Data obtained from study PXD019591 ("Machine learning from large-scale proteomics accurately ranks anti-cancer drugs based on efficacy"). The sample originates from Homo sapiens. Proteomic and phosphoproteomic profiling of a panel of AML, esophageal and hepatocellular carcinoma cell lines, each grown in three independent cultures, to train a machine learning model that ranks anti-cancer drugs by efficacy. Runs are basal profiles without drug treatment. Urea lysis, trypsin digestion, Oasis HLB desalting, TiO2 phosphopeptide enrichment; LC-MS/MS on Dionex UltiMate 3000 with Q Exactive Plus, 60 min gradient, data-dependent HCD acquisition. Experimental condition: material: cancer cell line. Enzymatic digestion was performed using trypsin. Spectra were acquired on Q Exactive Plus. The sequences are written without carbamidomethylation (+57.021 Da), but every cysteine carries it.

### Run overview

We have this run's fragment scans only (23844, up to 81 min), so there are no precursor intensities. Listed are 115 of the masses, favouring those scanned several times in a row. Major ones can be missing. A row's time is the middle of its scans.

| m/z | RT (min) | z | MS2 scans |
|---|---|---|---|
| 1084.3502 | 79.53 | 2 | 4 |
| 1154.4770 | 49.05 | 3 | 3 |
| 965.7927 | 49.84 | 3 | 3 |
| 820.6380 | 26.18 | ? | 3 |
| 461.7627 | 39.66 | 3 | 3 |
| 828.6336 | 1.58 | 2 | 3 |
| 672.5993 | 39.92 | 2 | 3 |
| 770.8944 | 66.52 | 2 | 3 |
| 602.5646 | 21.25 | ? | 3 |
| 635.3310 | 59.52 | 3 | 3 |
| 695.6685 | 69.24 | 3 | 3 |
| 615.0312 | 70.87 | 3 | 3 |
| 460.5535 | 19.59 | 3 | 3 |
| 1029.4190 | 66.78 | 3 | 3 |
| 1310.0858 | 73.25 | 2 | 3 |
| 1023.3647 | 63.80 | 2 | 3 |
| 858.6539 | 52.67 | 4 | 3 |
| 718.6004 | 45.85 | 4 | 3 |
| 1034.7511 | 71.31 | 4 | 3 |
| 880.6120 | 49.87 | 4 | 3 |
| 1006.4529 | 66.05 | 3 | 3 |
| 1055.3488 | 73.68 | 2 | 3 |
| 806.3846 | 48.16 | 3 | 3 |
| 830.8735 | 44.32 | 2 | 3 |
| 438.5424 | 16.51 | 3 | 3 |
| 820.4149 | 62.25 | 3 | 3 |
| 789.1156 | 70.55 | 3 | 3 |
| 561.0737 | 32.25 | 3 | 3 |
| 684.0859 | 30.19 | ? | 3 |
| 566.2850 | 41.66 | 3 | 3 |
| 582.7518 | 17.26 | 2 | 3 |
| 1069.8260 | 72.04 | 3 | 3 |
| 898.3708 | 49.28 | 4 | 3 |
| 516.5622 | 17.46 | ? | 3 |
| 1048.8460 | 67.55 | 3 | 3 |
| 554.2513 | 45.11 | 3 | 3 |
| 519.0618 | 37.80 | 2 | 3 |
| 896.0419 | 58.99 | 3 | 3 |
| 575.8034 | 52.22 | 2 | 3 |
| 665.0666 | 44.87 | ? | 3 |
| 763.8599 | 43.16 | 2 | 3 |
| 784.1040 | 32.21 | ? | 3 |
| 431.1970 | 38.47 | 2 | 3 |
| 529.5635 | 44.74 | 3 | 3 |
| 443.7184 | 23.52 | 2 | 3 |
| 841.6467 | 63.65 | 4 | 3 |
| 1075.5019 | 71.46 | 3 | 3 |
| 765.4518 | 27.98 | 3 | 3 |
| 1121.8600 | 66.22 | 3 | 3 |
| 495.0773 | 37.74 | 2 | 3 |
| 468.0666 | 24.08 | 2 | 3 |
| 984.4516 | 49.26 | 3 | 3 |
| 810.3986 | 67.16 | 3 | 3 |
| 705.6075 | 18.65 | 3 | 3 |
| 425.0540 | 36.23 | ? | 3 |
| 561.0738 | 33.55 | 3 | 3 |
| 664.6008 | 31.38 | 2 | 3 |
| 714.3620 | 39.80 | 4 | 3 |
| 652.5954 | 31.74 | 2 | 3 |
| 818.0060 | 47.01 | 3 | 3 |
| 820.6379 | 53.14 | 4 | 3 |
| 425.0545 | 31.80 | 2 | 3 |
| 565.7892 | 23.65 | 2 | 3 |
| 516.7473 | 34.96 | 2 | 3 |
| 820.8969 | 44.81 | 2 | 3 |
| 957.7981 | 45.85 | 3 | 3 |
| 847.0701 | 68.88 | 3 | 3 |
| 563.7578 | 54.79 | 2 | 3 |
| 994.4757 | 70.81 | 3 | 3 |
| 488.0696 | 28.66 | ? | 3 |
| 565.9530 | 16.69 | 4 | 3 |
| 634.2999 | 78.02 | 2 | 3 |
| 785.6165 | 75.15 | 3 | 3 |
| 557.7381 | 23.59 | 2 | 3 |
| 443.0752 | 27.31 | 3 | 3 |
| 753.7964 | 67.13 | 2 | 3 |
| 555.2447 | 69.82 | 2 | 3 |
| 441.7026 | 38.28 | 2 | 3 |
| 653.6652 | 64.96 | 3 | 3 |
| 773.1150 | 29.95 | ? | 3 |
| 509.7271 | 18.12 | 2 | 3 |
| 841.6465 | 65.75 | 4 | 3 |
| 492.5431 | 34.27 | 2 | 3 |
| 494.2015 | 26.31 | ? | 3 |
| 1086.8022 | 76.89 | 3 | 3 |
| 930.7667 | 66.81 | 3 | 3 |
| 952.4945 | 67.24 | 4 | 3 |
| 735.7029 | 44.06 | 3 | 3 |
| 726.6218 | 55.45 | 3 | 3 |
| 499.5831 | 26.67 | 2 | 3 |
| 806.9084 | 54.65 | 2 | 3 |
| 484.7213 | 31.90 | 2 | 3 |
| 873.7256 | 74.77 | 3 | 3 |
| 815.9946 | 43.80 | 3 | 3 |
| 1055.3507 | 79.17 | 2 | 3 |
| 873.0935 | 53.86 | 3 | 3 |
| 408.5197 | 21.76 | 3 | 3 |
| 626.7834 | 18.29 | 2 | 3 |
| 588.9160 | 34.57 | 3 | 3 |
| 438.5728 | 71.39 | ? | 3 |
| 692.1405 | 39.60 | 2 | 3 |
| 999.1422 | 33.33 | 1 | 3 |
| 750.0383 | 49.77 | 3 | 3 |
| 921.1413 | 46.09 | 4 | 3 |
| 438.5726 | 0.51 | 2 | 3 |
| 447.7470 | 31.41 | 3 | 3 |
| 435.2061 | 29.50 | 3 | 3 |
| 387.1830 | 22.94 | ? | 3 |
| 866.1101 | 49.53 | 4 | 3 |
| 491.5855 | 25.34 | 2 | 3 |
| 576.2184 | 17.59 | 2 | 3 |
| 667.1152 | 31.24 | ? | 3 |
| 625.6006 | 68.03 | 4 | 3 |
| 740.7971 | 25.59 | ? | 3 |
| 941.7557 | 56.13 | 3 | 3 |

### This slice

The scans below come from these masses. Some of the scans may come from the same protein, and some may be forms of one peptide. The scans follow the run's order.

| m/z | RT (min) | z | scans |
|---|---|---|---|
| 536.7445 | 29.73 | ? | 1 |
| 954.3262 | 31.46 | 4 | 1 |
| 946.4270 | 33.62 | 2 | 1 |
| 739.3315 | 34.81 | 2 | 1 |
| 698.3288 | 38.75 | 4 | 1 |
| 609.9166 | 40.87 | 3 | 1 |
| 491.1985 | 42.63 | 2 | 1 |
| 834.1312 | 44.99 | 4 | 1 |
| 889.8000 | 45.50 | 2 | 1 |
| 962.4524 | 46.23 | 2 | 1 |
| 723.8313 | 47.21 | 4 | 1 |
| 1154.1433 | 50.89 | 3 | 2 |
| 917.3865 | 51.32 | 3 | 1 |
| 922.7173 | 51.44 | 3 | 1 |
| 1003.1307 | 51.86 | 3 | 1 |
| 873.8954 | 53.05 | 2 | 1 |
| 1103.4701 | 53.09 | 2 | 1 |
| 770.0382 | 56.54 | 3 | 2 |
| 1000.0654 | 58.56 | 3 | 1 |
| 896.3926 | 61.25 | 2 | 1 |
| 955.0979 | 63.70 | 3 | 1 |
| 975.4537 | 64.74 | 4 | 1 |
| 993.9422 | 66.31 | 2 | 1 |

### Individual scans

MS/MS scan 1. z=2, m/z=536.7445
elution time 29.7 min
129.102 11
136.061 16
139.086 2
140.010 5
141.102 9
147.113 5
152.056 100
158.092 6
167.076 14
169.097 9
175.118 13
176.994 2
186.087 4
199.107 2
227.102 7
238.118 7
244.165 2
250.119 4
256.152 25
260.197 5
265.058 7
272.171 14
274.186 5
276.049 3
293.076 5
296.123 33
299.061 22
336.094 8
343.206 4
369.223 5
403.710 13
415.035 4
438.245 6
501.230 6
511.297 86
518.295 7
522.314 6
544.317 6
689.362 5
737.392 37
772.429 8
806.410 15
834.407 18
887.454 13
Identified fragments: y1+ 175.12, y2+ 272.17, y3+ 343.21, y5+ 511.30, y5++ 256.15, y7+ 737.39, y9++ 501.23, b2+ 169.10, b3+ 336.09, y1-NH3+ 158.09, y8-H3PO4+ 806.41, y8-H3PO4++ 403.71, b3-H3PO4+ 238.12, a2+ 141.10, PE-CO internal 199.11, PE internal 227.10, PS[Phospho] internal 265.06
Rank 1: APS[Phospho]PEPAAPR (confidence 99%)
Protein: B-cell lymphoma 3 protein (BCL3, P20749)

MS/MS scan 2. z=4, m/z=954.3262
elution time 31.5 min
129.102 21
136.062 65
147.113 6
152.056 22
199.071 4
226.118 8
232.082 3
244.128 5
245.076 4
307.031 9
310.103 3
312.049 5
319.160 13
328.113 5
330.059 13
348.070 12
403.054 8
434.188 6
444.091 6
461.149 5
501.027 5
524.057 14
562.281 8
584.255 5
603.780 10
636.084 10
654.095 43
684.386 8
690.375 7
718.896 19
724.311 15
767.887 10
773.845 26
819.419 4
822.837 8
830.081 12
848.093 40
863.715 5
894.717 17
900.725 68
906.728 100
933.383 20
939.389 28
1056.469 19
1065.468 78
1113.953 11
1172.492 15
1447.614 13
Identified fragments: -
Rank 1: unassigned

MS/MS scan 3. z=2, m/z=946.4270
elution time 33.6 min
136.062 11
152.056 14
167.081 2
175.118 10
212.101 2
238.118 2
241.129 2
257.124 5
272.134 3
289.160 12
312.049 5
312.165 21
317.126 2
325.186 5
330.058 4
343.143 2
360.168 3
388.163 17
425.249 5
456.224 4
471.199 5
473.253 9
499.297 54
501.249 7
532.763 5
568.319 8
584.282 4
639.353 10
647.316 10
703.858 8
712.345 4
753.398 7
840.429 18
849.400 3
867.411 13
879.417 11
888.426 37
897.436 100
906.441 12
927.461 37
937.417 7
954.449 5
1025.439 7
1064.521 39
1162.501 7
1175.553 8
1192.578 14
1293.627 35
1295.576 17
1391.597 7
Identified fragments: y1+ 175.12, y2+ 289.16, y4+ 499.30, y9+ 1025.44, y10+ 1162.50, y12+ 1391.60, b4+ 257.12, b5+ 388.16, b6+ 501.25, b9+ 867.41, b10+ 954.45, y2-NH3+ 272.13, y5-H3PO4+ 568.32, y6-H3PO4+ 639.35, y7-H3PO4+ 753.40, y8-H3PO4+ 840.43, y9-H3PO4+ 927.46, y10-H3PO4+ 1064.52, y10-H3PO4++ 532.76, y11-H3PO4+ 1192.58, y12-H3PO4+ 1293.63, y12-H3PO4++ 647.32, y13-H3PO4++ 703.86, b7-H2O+ 584.28, b8-H2O+ 712.35, b9-H2O+ 849.40, b14-H3PO4+ 1295.58, a5+ 360.17, a6+ 473.25, prec-H3PO4++ 897.44, prec-H2O++ 937.42, GAGM internal 317.13, PIN internal 325.19
Rank 1: AGAGMITQHSSNAS[Phospho]PINR (confidence 99%)
Protein: SAFB-like transcription modulator (SLTM, Q9NWH9)

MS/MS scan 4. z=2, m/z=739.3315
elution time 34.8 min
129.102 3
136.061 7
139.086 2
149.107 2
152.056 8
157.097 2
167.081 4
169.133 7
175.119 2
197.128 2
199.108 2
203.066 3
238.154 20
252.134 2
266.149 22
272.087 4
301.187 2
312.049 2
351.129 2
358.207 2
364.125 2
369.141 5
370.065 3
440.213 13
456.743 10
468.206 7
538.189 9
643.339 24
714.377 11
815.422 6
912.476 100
Identified fragments: y3+ 301.19, y4+ 358.21, y7+ 643.34, y8+ 714.38, y9+ 815.42, y10+ 912.48, y10++ 456.74, b2+ 203.07, b3+ 370.07, y1-H2O+ 129.10, b3-H3PO4+ 272.09, b4-H3PO4+ 369.14, b5-H3PO4+ 468.21, PV-CO internal 169.13, PV internal 197.13, PT internal 199.11, S[Phospho]PV internal 364.13
Rank 1: SDS[Phospho]PVPTAPTSGGPK (confidence 98%)
Protein: N(6)-adenosine-methyltransferase catalytic subunit METTL3 (METTL3, Q86U44)

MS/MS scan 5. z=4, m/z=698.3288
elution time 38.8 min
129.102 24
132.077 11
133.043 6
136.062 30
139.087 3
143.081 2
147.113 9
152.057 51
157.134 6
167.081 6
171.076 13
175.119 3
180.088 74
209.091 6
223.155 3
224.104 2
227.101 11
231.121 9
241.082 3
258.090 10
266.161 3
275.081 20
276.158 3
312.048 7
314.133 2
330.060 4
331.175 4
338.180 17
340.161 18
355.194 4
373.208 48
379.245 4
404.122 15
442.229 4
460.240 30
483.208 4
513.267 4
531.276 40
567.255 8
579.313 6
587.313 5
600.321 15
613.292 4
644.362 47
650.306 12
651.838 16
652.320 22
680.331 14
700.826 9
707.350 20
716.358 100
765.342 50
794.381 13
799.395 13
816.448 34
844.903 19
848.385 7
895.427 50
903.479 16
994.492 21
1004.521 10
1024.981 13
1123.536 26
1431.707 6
Identified fragments: y1+ 147.11, y2+ 276.16, y3+ 373.21, y4+ 460.24, y5+ 531.28, y6+ 644.36, y8+ 816.45, y9+ 903.48, y10+ 1004.52, b2+ 266.16, b3+ 379.25, b11++ 700.83, b12++ 765.34, y1-H2O+ 129.10, y3-H2O+ 355.19, y4-H2O+ 442.23, y5-H2O+ 513.27, b10-H3PO4++ 587.31, b11-H3PO4++ 651.84, b12-H3PO4+ 1431.71, b12-H3PO4++ 716.36, b14-H3PO4++ 844.90, b15-H3PO4++ 895.43, b18-H3PO4++ 1024.98, EP-H2O internal 209.09, EP internal 227.10, PC internal 258.09, SPE internal 314.13, immonium C(cam) 133.04
Rank 1: KHIKEEPLS[Phospho]EEEPCTSTAIASPEK (confidence 99%)
Protein: Nucleolar protein 58 (NOP58, Q9Y2X3)

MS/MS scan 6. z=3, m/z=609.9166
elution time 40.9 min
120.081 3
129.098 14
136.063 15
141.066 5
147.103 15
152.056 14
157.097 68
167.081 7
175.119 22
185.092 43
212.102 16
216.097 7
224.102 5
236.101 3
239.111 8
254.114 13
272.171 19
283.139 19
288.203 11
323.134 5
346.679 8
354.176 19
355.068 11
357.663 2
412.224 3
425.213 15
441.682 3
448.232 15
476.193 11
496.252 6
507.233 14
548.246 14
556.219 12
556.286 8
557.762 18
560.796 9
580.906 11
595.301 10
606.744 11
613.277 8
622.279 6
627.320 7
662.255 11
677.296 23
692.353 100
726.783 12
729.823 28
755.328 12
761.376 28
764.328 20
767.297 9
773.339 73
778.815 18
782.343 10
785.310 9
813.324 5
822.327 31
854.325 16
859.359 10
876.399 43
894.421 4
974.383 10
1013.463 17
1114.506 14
Identified fragments: y1+ 175.12, y2+ 288.20, y3+ 448.23, y4+ 595.30, y5+ 692.35, y5++ 346.68, y6+ 859.36, y7+ 974.38, y8++ 556.22, y9++ 606.74, y12++ 778.82, y13++ 822.33, y14+++ 580.91, b2+ 185.09, y6-H3PO4+ 761.38, y7-H3PO4+ 876.40, y8-H3PO4+ 1013.46, y8-H3PO4++ 507.23, y9-H3PO4+ 1114.51, y9-H3PO4++ 557.76, y10-H3PO4++ 622.28, y10-H2O++ 662.26, y11-NH3++ 726.78, y12-H3PO4++ 729.82, y13-H3PO4++ 773.34, y13-H2O++ 813.32, b2-H2O+ 167.08, b3-H2O+ 254.11, b9-H2O++ 476.19, a2+ 157.10, SQ internal 216.10, immonium F 120.08
Rank 1: SPSSQETHDS[Phospho]PFCLR (confidence 99%)
Protein: DEP domain-containing mTOR-interacting protein (DEPTOR, Q8TB45)

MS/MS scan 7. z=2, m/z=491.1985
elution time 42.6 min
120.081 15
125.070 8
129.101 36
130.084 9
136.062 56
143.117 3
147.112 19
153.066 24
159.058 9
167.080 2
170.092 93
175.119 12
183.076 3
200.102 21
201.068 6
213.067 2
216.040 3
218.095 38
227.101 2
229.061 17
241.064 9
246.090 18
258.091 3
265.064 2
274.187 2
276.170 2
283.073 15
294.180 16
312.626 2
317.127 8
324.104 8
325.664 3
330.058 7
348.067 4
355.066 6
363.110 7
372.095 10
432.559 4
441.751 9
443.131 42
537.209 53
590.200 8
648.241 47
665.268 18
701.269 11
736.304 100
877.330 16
Identified fragments: y1+ 147.11, y2+ 294.18, y3+ 537.21, y4+ 665.27, y5+ 736.30, b2+ 246.09, b3+ 317.13, y1-H2O+ 129.10, y1-NH3+ 130.08, y2-H2O+ 276.17, y4-NH3+ 648.24, b2-NH3+ 229.06, a2+ 218.10, AQ internal 200.10, QY[Phospho] internal 372.10, AQY[Phospho] internal 443.13, AQY[Phospho]F internal 590.20, immonium F 120.08, immonium Y(ph) 216.04
Rank 1: NMAQY[Phospho]FK (confidence 99%)
Protein: 1-phosphatidylinositol 4,5-bisphosphate phosphodiesterase gamma-1 (PLCG1, P19174)

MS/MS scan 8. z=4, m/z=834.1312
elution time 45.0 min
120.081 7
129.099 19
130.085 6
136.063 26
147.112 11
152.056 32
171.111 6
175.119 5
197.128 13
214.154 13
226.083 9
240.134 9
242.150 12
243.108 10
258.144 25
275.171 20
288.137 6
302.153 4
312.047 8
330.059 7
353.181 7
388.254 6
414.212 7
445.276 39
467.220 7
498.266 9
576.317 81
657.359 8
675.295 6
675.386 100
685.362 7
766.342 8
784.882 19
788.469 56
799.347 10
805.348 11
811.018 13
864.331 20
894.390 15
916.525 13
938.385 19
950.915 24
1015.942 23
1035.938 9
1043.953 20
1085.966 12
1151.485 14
Identified fragments: y1+ 147.11, y2+ 275.17, y3+ 388.25, y4+ 445.28, y5+ 576.32, y6+ 675.39, y7+ 788.47, y8+ 916.53, b2+ 242.15, y1-NH3+ 130.09, y2-NH3+ 258.14, b3-NH3+ 353.18, b4-H2O+ 467.22, a2+ 214.15, GI internal 171.11, NQ internal 243.11, VMG internal 288.14, MGI internal 302.15
Rank 1: QLQDKLNES[Phospho]DEQHQENEGTNQLVMGIQK (confidence 60%) or QLQDKLNESDEQHQENEGT[Phospho]NQLVMGIQK (confidence 25%)
Protein: Transcription initiation factor TFIID subunit 7 (TAF7, Q15545)

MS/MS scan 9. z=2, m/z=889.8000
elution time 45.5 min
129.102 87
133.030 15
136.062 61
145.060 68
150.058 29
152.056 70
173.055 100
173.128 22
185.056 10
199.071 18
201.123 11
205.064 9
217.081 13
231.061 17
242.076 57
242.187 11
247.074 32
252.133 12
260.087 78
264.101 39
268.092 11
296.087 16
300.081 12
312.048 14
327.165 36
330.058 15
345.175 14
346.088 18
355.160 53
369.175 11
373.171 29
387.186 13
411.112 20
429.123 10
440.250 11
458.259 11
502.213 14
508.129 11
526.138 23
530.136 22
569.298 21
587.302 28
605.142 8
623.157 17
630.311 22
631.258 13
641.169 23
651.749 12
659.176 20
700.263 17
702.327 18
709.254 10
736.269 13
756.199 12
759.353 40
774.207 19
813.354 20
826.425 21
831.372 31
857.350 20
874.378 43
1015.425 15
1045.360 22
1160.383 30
Identified fragments: -
Rank 1: no peptide assigned

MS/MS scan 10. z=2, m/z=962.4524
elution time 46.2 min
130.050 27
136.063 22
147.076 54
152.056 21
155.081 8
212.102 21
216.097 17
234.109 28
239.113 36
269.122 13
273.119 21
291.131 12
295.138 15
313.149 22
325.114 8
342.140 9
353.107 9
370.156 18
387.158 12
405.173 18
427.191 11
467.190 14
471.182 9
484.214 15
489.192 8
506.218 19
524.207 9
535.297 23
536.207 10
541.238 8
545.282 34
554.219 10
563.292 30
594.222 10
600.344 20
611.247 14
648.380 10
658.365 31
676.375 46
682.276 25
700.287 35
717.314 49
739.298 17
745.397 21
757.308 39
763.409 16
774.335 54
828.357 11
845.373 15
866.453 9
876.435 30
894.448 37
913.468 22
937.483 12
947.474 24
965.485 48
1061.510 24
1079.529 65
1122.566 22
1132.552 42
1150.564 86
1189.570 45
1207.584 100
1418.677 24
Identified fragments: y1+ 147.08, y2+ 234.11, y3+ 291.13, y4+ 405.17, y5+ 506.22, y7+ 717.31, y8+ 774.34, y9+ 845.37, b2+ 239.11, b6+ 563.29, b7+ 676.38, b8+ 763.41, b9+ 894.45, b10+ 965.49, b11+ 1079.53, b12+ 1150.56, b13+ 1207.58, b15+ 1418.68, y1-NH3+ 130.05, y2-H2O+ 216.10, y3-H2O+ 273.12, y4-H2O+ 387.16, y5-NH3+ 489.19, y7-NH3+ 700.29, y8-NH3+ 757.31, b6-H2O+ 545.28, b7-H2O+ 658.37, b8-H2O+ 745.40, b9-H2O+ 876.44, b10-H2O+ 947.47, b11-H2O+ 1061.51, b12-H2O+ 1132.55, b13-H2O+ 1189.57, a6+ 535.30, a7+ 648.38, a9+ 866.45, a12+ 1122.57, GP internal 155.08, PN internal 212.10, GPN internal 269.12, PNT-H2O internal 295.14, PNT internal 313.15, PNTN internal 427.19, PNTNG internal 484.21
Rank 1: HTGPGILSMANAGPNTNGSQ (confidence 99%)
Protein: Peptidyl-prolyl cis-trans isomerase A (PPIA, P62937)

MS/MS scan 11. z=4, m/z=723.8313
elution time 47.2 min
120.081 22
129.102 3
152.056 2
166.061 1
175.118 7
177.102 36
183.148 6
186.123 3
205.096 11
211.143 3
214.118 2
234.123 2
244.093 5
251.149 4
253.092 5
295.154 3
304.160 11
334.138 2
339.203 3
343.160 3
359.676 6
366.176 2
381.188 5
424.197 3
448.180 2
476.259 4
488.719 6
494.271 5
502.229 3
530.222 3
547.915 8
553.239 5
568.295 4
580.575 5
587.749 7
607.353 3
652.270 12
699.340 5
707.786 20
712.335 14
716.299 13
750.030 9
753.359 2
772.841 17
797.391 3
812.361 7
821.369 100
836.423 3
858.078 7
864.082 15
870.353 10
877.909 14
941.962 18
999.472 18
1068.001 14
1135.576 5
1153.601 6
Identified fragments: y1+ 175.12, y2+ 304.16, y4++ 295.15, y5++ 359.68, y6++ 424.20, y7++ 488.72, y8++ 553.24, y13++ 870.35, y13+++ 580.58, b2+ 205.10, b3+ 334.14, b4+ 448.18, b7+ 797.39, b10+ 1153.60, y9-H3PO4++ 587.75, y10-H3PO4++ 652.27, y11-H3PO4++ 716.30, y12-H3PO4++ 772.84, y13-H3PO4++ 821.37, y14-H3PO4++ 877.91, y15-H3PO4++ 941.96, y16-H3PO4++ 999.47, y17-H3PO4++ 1068.00, b5-NH3+ 530.22, b10-H2O+ 1135.58, b10-H2O++ 568.30, a2+ 177.10, prec-H3PO4++++ 699.34, LP-CO internal 183.15, NV-CO internal 186.12, LP internal 211.14, NV internal 214.12, EN internal 244.09, IH internal 251.15, HD internal 253.09, PLQ internal 339.20, ENV internal 343.16, IHD internal 366.18, HDK internal 381.19, IHDK internal 494.27, immonium F 120.08
Rank 1: GFENVIHDKLPLQES[Phospho]EEEEREER (confidence 99%)
Protein: Nuclear autoantigen Sp-100 (SP100, P23497)

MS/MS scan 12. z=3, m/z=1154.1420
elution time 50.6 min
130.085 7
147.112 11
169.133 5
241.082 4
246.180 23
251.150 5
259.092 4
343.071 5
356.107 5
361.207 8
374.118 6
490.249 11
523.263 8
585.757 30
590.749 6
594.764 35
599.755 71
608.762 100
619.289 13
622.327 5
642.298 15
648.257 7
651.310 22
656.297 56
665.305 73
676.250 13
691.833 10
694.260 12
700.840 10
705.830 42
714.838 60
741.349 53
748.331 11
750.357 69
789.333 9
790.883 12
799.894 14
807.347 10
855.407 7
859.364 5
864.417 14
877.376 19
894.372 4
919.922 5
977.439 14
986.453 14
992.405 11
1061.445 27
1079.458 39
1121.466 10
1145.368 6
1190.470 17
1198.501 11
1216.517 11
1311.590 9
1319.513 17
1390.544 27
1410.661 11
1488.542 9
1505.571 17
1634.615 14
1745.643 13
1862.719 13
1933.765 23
Identified fragments: y1+ 147.11, b2+ 259.09, b13+ 1488.54, b15+ 1745.64, y1-NH3+ 130.09, y18-H2O++ 977.44, b2-H2O+ 241.08
Rank 1: EEPVSEEGEEDEEQEAEEEPMDTSPSGLHSK selected as M+1 (confidence 45%)
Protein: DNA-directed RNA polymerase III subunit RPC5 (POLR3E, Q9NVU0), if the peptide is right

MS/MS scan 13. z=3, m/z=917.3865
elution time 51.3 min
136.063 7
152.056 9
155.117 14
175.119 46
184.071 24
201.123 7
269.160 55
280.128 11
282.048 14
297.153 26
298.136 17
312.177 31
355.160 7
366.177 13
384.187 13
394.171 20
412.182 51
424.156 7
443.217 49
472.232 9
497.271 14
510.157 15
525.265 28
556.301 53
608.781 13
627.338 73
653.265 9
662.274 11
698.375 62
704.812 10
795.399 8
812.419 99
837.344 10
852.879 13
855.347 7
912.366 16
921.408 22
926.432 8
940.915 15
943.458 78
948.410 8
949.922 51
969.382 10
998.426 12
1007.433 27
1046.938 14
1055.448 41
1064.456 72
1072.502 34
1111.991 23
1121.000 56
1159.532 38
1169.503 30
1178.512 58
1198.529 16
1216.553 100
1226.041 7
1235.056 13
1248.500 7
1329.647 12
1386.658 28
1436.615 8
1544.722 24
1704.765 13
Identified fragments: y1+ 175.12, y2+ 312.18, y3+ 443.22, y4+ 556.30, y5+ 627.34, y6+ 698.38, y7+ 812.42, y8+ 943.46, y8++ 472.23, y9+ 1072.50, y10+ 1159.53, y11+ 1216.55, y11++ 608.78, y12+ 1329.65, y13+ 1386.66, y15+ 1544.72, y16+ 1704.77, y16++ 852.88, y17++ 921.41, y18++ 949.92, y19++ 1007.43, y20++ 1064.46, y21++ 1121.00, y22++ 1178.51, y23++ 1235.06, b3+ 282.05, b5+ 510.16, y7-NH3+ 795.40, y8-NH3+ 926.43, y18-H2O++ 940.92, y19-H2O++ 998.43, y20-H2O++ 1055.45, y21-H2O++ 1111.99, y22-H2O++ 1169.50, y23-H2O++ 1226.04, b3-H3PO4+ 184.07, b4-H3PO4+ 297.15, b5-H3PO4+ 412.18, b6-H3PO4+ 525.27, b10-H3PO4+ 948.41, b14-H3PO4++ 662.27, b15-H3PO4+ 1436.62, NDGH internal 424.16
Rank 1: GGS[Phospho]LDINDGHCGTGLGSEMNAALMHR (confidence 99%)
Protein: GRB2-related adapter protein 2 (GRAP2, O75791)

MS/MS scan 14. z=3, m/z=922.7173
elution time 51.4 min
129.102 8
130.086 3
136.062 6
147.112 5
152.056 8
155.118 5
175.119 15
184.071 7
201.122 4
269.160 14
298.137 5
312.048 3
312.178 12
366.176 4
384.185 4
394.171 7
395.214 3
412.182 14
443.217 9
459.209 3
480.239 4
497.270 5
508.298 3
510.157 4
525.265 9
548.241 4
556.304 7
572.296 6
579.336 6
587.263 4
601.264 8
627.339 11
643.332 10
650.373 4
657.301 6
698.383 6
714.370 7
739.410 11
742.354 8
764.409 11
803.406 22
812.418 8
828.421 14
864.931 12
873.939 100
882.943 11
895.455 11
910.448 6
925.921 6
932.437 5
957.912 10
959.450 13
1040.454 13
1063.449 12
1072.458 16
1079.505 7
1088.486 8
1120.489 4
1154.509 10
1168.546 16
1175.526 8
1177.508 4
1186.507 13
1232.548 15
Compared with scan 13, the neutral mass is about 15.99 Da heavier. The peaks in common include that scan's b5+, y1+, y2+, y3+, y4+, y5+, y6+ and y7+. Moved by the same mass, divided by the ion's charge: that scan's y8+ to 959.45, y9+ to 1088.49, y10+ to 1175.53, y11+ to 1232.55, y18++ to 957.91.
Identified fragments: y1+ 175.12, y2+ 312.18, y3+ 443.22, y4+ 556.30, y5+ 627.34, y6+ 698.38, y7+ 812.42, y8+ 959.45, y9+ 1088.49, y10+ 1175.53, y11+ 1232.55, y18++ 957.91, y20++ 1072.46, y22++ 1186.51, b5+ 510.16, y8-CH4SO+ 895.46, y11-CH4SO+ 1168.55, y18-CH4SO++ 925.92, y20-CH4SO++ 1040.45, y20-H2O++ 1063.45, y21-NH3++ 1120.49, y22-CH4SO++ 1154.51, y22-H2O++ 1177.51, b3-H3PO4+ 184.07, b5-H3PO4+ 412.18, b6-H3PO4+ 525.27
Rank 1: GGS[Phospho]LDINDGHCGTGLGSEM[Oxidation]NAALMHR (confidence 55%) or GGS[Phospho]LDINDGHCGTGLGSEMNAALM[Oxidation]HR (confidence 45%)
Protein: GRB2-related adapter protein 2 (GRAP2, O75791)

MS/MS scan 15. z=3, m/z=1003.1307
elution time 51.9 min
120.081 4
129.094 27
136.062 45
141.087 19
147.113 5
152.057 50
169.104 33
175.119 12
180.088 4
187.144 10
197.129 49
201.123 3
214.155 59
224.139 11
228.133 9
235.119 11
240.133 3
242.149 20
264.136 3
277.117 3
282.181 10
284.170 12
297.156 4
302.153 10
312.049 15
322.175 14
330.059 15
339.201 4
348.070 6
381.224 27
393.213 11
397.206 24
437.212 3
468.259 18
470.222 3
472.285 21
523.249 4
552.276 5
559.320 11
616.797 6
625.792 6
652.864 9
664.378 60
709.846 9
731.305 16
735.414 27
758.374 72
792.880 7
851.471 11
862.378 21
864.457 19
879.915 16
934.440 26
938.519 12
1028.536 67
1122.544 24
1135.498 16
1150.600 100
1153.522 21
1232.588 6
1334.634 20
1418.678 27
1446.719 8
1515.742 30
Identified fragments: y1+ 147.11, y2+ 284.17, y3+ 381.22, y4+ 468.26, y6+ 664.38, y7+ 735.41, y8+ 864.46, y10+ 1122.54, y13+ 1418.68, y13++ 709.85, y14+ 1515.74, y14++ 758.37, b2+ 242.15, b3+ 339.20, y11-H2O+ 1232.59, y11-H2O++ 616.80, y15-H3PO4++ 792.88, y18-H3PO4++ 934.44, y26-H3PO4++ 1334.63, b2-H2O+ 224.14, b3-NH3+ 322.18, b4-NH3+ 393.21, a2+ 214.16, PV internal 197.13, SL internal 201.12, PH internal 235.12, LPA internal 282.18, PAQ internal 297.16, PALD internal 397.21, PPAQE internal 523.25
Rank 1: QLPALDGSLM[Oxidation]GPES[Phospho]PPAQEEEAPVSPHK (confidence 99%)
Protein: Protein KRI1 homolog (KRI1, Q8N9T8)

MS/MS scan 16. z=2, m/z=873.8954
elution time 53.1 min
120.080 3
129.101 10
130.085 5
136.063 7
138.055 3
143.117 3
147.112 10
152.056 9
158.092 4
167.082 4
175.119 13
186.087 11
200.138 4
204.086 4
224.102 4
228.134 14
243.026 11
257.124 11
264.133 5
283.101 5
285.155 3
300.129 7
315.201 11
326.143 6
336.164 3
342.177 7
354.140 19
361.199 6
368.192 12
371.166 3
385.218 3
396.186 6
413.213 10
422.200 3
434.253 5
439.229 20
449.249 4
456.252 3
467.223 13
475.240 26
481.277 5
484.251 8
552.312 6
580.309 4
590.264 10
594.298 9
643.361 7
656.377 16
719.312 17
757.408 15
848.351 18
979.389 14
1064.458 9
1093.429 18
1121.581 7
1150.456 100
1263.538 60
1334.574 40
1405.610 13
Identified fragments: y1+ 175.12, y2+ 361.20, y3+ 475.24, y4+ 590.26, y5+ 719.31, y6+ 848.35, y7+ 979.39, y8+ 1093.43, y9+ 1150.46, y10+ 1263.54, y11+ 1334.57, y12+ 1405.61, b3+ 228.13, b4+ 342.18, b5+ 413.21, b6+ 484.25, y1-NH3+ 158.09, b5-NH3+ 396.19, b6-NH3+ 467.22, b7-NH3+ 580.31, a3+ 200.14, a5+ 385.22, a6+ 456.25, NA internal 186.09, NAA internal 257.12, GIN internal 285.16
Rank 1: GGINAALGNMEEDNWR (confidence 99%)
Protein: Succinate dehydrogenase [ubiquinone] flavoprotein subunit, mitochondrial (SDHA, P31040)

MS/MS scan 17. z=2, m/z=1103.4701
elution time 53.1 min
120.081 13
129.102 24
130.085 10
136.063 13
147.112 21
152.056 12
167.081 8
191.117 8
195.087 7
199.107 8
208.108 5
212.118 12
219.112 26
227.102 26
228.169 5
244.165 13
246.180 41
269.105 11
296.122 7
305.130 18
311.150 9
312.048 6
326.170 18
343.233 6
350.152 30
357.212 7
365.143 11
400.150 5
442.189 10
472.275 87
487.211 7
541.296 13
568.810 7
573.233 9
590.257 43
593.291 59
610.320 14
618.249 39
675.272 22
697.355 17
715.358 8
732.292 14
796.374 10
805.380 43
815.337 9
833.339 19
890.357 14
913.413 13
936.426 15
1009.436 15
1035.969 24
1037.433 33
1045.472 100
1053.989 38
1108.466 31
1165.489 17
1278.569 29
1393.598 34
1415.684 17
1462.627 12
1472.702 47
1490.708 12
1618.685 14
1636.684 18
Identified fragments: y1+ 147.11, y2+ 246.18, y4+ 472.28, b2+ 219.11, b3+ 350.15, b5+ 618.25, b6+ 675.27, b7+ 732.29, b8+ 833.34, b9+ 890.36, b10+ 1037.43, b11+ 1108.47, b12+ 1165.49, b13+ 1278.57, b14+ 1393.60, y1-H2O+ 129.10, y1-NH3+ 130.09, y2-H2O+ 228.17, y3-H2O+ 357.21, y5-H3PO4+ 541.30, y7-H3PO4+ 715.36, y16-H3PO4+ 1490.71, b8-H2O+ 815.34, b15-H2O+ 1462.63, b17-H3PO4+ 1636.68, a2+ 191.12, a5+ 590.26, a10+ 1009.44, HG internal 195.09, PE-CO internal 199.11, PE internal 227.10, MH internal 269.11, PEV internal 326.17, immonium F 120.08
Rank 1: FAMMHGGTGFAGIDSSS[Phospho]PEVK (confidence 85%) or FAMMHGGTGFAGIDS[Phospho]SSPEVK (confidence 10%)
Protein: Poly(rC)-binding protein 1 (PCBP1, Q15365)

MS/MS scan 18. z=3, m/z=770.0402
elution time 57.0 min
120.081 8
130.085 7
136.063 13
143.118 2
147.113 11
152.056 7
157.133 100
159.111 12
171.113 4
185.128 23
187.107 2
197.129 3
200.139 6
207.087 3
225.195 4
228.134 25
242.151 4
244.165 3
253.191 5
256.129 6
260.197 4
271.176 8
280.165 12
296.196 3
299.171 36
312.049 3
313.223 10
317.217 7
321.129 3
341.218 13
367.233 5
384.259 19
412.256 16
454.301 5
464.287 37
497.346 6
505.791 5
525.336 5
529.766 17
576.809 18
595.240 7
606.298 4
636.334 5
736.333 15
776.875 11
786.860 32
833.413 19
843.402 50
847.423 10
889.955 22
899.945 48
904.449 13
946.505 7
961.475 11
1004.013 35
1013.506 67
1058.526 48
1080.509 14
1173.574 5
Identified fragments: -
Rank 1: no confident match

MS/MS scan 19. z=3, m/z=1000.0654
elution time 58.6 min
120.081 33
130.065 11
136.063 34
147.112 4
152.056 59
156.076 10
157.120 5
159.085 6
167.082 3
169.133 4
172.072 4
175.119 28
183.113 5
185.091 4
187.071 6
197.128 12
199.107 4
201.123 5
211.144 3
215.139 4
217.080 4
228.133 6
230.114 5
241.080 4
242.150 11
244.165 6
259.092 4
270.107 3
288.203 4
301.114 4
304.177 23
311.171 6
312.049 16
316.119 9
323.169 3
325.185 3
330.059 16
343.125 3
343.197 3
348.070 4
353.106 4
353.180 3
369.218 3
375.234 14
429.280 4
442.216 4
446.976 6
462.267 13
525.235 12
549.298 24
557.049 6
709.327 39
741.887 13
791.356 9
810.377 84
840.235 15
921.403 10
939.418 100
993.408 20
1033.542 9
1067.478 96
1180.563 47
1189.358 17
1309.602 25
Identified fragments: y1+ 175.12, y2+ 288.20, y3+ 375.23, y4+ 462.27, y5+ 549.30, y6+ 709.33, y7+ 810.38, y8+ 939.42, y9+ 1067.48, y10+ 1180.56, y11+ 1309.60, b2+ 304.18, b6+ 840.24, b9+ 1189.36, y8-H2O+ 921.40, y9-H2O++ 525.24, NG internal 172.07, LS-H2O internal 183.11, GE internal 187.07, LS internal 201.12, EE-H2O internal 241.08, LQ internal 242.15, EE internal 259.09, NGE internal 301.11, immonium F 120.08
Rank 1: RFS[Phospho]S[Phospho]SDFSDLSNGEELQETCSSSLR (confidence 45%) or RFS[Phospho]SS[Phospho]DFSDLSNGEELQETCSSSLR (confidence 25%) or RFSS[Phospho]S[Phospho]DFSDLSNGEELQETCSSSLR (confidence 20%)
Protein: Nuclear autoantigen Sp-100 (SP100, P23497)

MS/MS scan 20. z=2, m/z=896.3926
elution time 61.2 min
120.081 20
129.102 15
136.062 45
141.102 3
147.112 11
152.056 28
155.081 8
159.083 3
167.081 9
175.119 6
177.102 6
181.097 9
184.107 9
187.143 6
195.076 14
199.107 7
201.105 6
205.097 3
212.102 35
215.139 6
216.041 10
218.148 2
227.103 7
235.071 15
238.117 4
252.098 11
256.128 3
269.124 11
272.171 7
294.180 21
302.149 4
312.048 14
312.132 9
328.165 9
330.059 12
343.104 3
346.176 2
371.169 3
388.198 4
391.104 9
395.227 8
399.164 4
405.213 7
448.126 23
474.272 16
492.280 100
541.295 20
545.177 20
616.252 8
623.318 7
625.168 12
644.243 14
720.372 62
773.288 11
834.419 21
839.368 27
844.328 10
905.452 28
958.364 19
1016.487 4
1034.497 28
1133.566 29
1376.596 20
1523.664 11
Identified fragments: y1+ 147.11, y2+ 294.18, y3+ 395.23, y4+ 492.28, y5+ 623.32, y6+ 720.37, y7+ 834.42, y8+ 905.45, y9+ 1034.50, y10+ 1133.57, y11+ 1376.60, y12+ 1523.66, y14++ 839.37, b2+ 212.10, b3+ 269.12, b8+ 958.36, y1-H2O+ 129.10, y4-H2O+ 474.27, y9-H2O+ 1016.49, b2-NH3+ 195.08, b3-NH3+ 252.10, b4-NH3+ 399.16, a2+ 184.11, PG internal 155.08, GF-CO internal 177.10, PT-H2O internal 181.10, PT internal 199.11, GF internal 205.10, PGF internal 302.15, PTF-H2O internal 328.17, Y[Phospho]V internal 343.10, PTF internal 346.18, FY[Phospho] internal 391.10, GFY[Phospho] internal 448.13, PGFY[Phospho] internal 545.18, PGFY[Phospho]V internal 644.24, PGFY[Phospho]VE internal 773.29, immonium F 120.08, immonium Y(ph) 216.04
Rank 1: NPGFY[Phospho]VEANPMPTFK (confidence 99%)
Protein: 1-phosphatidylinositol 4,5-bisphosphate phosphodiesterase gamma-1 (PLCG1, P19174)

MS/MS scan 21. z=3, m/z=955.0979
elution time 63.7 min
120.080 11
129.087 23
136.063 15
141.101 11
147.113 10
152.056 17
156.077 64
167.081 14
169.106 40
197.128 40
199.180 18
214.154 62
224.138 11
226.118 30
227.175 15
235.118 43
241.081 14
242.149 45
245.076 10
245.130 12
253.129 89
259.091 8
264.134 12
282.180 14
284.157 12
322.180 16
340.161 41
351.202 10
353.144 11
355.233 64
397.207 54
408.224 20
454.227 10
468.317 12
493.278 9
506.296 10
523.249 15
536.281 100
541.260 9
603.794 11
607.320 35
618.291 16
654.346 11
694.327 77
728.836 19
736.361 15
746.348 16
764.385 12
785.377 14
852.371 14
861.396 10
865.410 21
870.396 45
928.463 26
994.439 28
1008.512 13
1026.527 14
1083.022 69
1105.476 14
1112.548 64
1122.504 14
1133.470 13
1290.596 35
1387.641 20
Identified fragments: y1+ 156.08, y2+ 253.13, y3+ 340.16, y5+ 536.28, y6+ 607.32, y7+ 736.36, y8+ 865.41, y9+ 994.44, y10+ 1122.50, y12+ 1290.60, y13+ 1387.64, y13++ 694.33, b2+ 242.15, b10+ 1026.53, y2-H2O+ 235.12, y10-NH3+ 1105.48, y14-H3PO4++ 728.84, y17-H3PO4++ 870.40, b2-H2O+ 224.14, b5-NH3+ 506.30, b8-H2O+ 764.39, b10-H2O+ 1008.51, a2+ 214.15, PV internal 197.13, EE-H2O internal 241.08, LM internal 245.13, EE internal 259.09, LPA internal 282.18, PVS internal 284.16, PALD internal 397.21, PALDG internal 454.23, PPAQE internal 523.25, PALDGS internal 541.26
Rank 1: QLPALDGSLMGPES[Phospho]PPAQEEEAPVSPH (confidence 99%)
Protein: Protein KRI1 homolog (KRI1, Q8N9T8)

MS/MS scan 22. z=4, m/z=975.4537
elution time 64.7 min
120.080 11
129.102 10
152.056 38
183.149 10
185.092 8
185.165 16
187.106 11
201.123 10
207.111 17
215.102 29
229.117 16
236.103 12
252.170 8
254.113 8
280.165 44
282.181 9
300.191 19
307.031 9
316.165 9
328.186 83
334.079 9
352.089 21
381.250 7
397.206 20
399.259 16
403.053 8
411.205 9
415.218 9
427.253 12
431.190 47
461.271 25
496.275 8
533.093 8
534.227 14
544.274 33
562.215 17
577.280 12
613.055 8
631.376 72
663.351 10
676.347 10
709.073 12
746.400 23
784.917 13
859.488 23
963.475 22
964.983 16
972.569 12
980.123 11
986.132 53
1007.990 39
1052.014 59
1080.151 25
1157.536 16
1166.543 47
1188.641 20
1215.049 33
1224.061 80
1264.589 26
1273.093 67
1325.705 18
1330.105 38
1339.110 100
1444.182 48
Identified fragments: y4+ 461.27, y6+ 631.38, y7+ 746.40, y8+ 859.49, y9+ 972.57, y11+ 1188.64, y12+ 1325.71, y12++ 663.35, y14++ 784.92, y18++ 964.98, y20++ 1052.01, y22++ 1166.54, y23++ 1224.06, y25++ 1339.11, y27++ 1444.18, y30+++ 1080.15, b2+ 215.10, b3+ 328.19, b4+ 427.25, y1-H2O+ 129.10, y22-H2O++ 1157.54, y23-H2O++ 1215.05, y24-H2O++ 1264.59, y25-H2O++ 1330.11, b5-H2O+ 496.28, a2+ 187.11, a3+ 300.19, a4+ 399.26, PS internal 185.09, IS internal 201.12, DL internal 229.12, PSS[Phospho]-H2O internal 334.08, PSS[Phospho] internal 352.09, DLVS internal 415.22, immonium F 120.08
Rank 1: VDLVSFPSS[Phospho]PIMVDNDSSGTSDKDHSEILDGISNIK (confidence 70%) or VDLVSFPS[Phospho]SPIMVDNDSSGTSDKDHSEILDGISNIK (confidence 15%) or VDLVS[Phospho]FPSSPIMVDNDSSGTSDKDHSEILDGISNIK (confidence 10%)
Protein: Trimethylguanosine synthase (TGS1, Q96RS0)

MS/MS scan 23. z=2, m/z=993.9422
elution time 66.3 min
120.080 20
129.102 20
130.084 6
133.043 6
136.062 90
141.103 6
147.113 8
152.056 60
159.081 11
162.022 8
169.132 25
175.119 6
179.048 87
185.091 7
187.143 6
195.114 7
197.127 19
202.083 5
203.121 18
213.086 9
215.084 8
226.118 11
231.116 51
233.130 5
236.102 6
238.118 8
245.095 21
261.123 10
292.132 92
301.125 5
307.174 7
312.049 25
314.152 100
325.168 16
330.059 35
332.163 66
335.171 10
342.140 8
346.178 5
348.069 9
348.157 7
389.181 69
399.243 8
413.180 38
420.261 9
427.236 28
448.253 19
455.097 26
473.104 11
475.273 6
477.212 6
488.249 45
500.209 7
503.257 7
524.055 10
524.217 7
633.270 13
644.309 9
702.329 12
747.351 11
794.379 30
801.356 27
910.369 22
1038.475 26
Identified fragments: y1+ 179.05, y2+ 292.13, y4+ 488.25, y8+ 910.37, b2+ 231.12, b3+ 332.16, y6-H3PO4+ 644.31, b3-H2O+ 314.15, b4-H2O+ 427.24, a2+ 203.12, MTI internal 346.18, PYQ internal 389.18, S[Phospho]PVI internal 477.21, PYQPM[Oxidation] internal 633.27, immonium C(cam) 133.04
Rank 1: VMTIPYQPM[Oxidation]PASS[Phospho]PVIC (confidence 65%) or VMTIPYQPM[Oxidation]PAS[Phospho]SPVIC (confidence 20%)
Protein: Poly(rC)-binding protein 1 (PCBP1, Q15365)

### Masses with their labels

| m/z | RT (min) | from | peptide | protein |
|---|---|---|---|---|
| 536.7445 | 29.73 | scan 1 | APS[Phospho]PEPAAPR | BCL3 |
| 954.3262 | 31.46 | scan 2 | unlabelled | - |
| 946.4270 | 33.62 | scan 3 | AGAGMITQHSSNAS[Phospho]PINR | SLTM |
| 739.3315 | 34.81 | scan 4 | SDS[Phospho]PVPTAPTSGGPK | METTL3 |
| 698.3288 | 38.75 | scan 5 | KHIKEEPLS[Phospho]EEEPCTSTAIASPEK | NOP58 |
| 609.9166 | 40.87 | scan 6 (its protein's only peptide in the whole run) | SPSSQETHDS[Phospho]PFCLR | DEPTOR (rests on one peptide) |
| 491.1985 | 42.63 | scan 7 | NMAQY[Phospho]FK | PLCG1 |
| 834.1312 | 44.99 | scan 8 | QLQDKLNES[Phospho]DEQHQENEGTNQLVMGIQK (site uncertain) | TAF7 |
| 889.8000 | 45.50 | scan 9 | unlabelled | - |
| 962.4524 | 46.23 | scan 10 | HTGPGILSMANAGPNTNGSQ | PPIA |
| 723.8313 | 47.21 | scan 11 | GFENVIHDKLPLQES[Phospho]EEEEREER | SP100 |
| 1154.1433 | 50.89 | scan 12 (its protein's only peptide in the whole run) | EEPVSEEGEEDEEQEAEEEPMDTSPSGLHSK selected as M+1 (only a guess) | POLR3E, if the peptide is right (rests on one peptide) |
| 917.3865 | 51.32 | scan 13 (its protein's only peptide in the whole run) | GGS[Phospho]LDINDGHCGTGLGSEMNAALMHR | GRAP2 (rests on one peptide) |
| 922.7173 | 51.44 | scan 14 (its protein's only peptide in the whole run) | GGS[Phospho]LDINDGHCGTGLGSEM[Oxidation]NAALMHR (site uncertain) | GRAP2 (rests on one peptide) |
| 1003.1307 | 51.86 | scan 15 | QLPALDGSLM[Oxidation]GPES[Phospho]PPAQEEEAPVSPHK | KRI1 |
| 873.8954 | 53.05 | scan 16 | GGINAALGNMEEDNWR | SDHA |
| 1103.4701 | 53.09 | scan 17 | FAMMHGGTGFAGIDSSS[Phospho]PEVK (site uncertain) | PCBP1 |
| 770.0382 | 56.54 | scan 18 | unlabelled | - |
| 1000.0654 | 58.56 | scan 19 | RFS[Phospho]S[Phospho]SDFSDLSNGEELQETCSSSLR (site uncertain) | SP100 |
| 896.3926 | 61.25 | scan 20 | NPGFY[Phospho]VEANPMPTFK | PLCG1 |
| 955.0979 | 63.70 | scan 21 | QLPALDGSLMGPES[Phospho]PPAQEEEAPVSPH | KRI1 |
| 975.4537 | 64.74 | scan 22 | VDLVSFPSS[Phospho]PIMVDNDSSGTSDKDHSEILDGISNIK (site uncertain) | TGS1 |
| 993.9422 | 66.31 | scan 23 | VMTIPYQPM[Oxidation]PASS[Phospho]PVIC (site uncertain) | PCBP1 |

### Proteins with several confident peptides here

- Scans 7 and 20: 2 peptides of 1-phosphatidylinositol 4,5-bisphosphate phosphodiesterase gamma-1 (PLCG1, P19174). These scans cover residues 424-430 and 779-793 of its 1290 residues.
- Scans 11 and 19: 2 peptides of Nuclear autoantigen Sp-100 (SP100, P23497). These scans cover residues 143-165 and 449-473 of its 879 residues.
- Scans 15 and 21: 2 peptides of Protein KRI1 homolog (KRI1, Q8N9T8). These scans cover residues 615-642 of its 703 residues.
- Scans 17 and 23: 2 peptides of Poly(rC)-binding protein 1 (PCBP1, Q15365). These scans cover residues 178-194 and 248-268 of its 356 residues.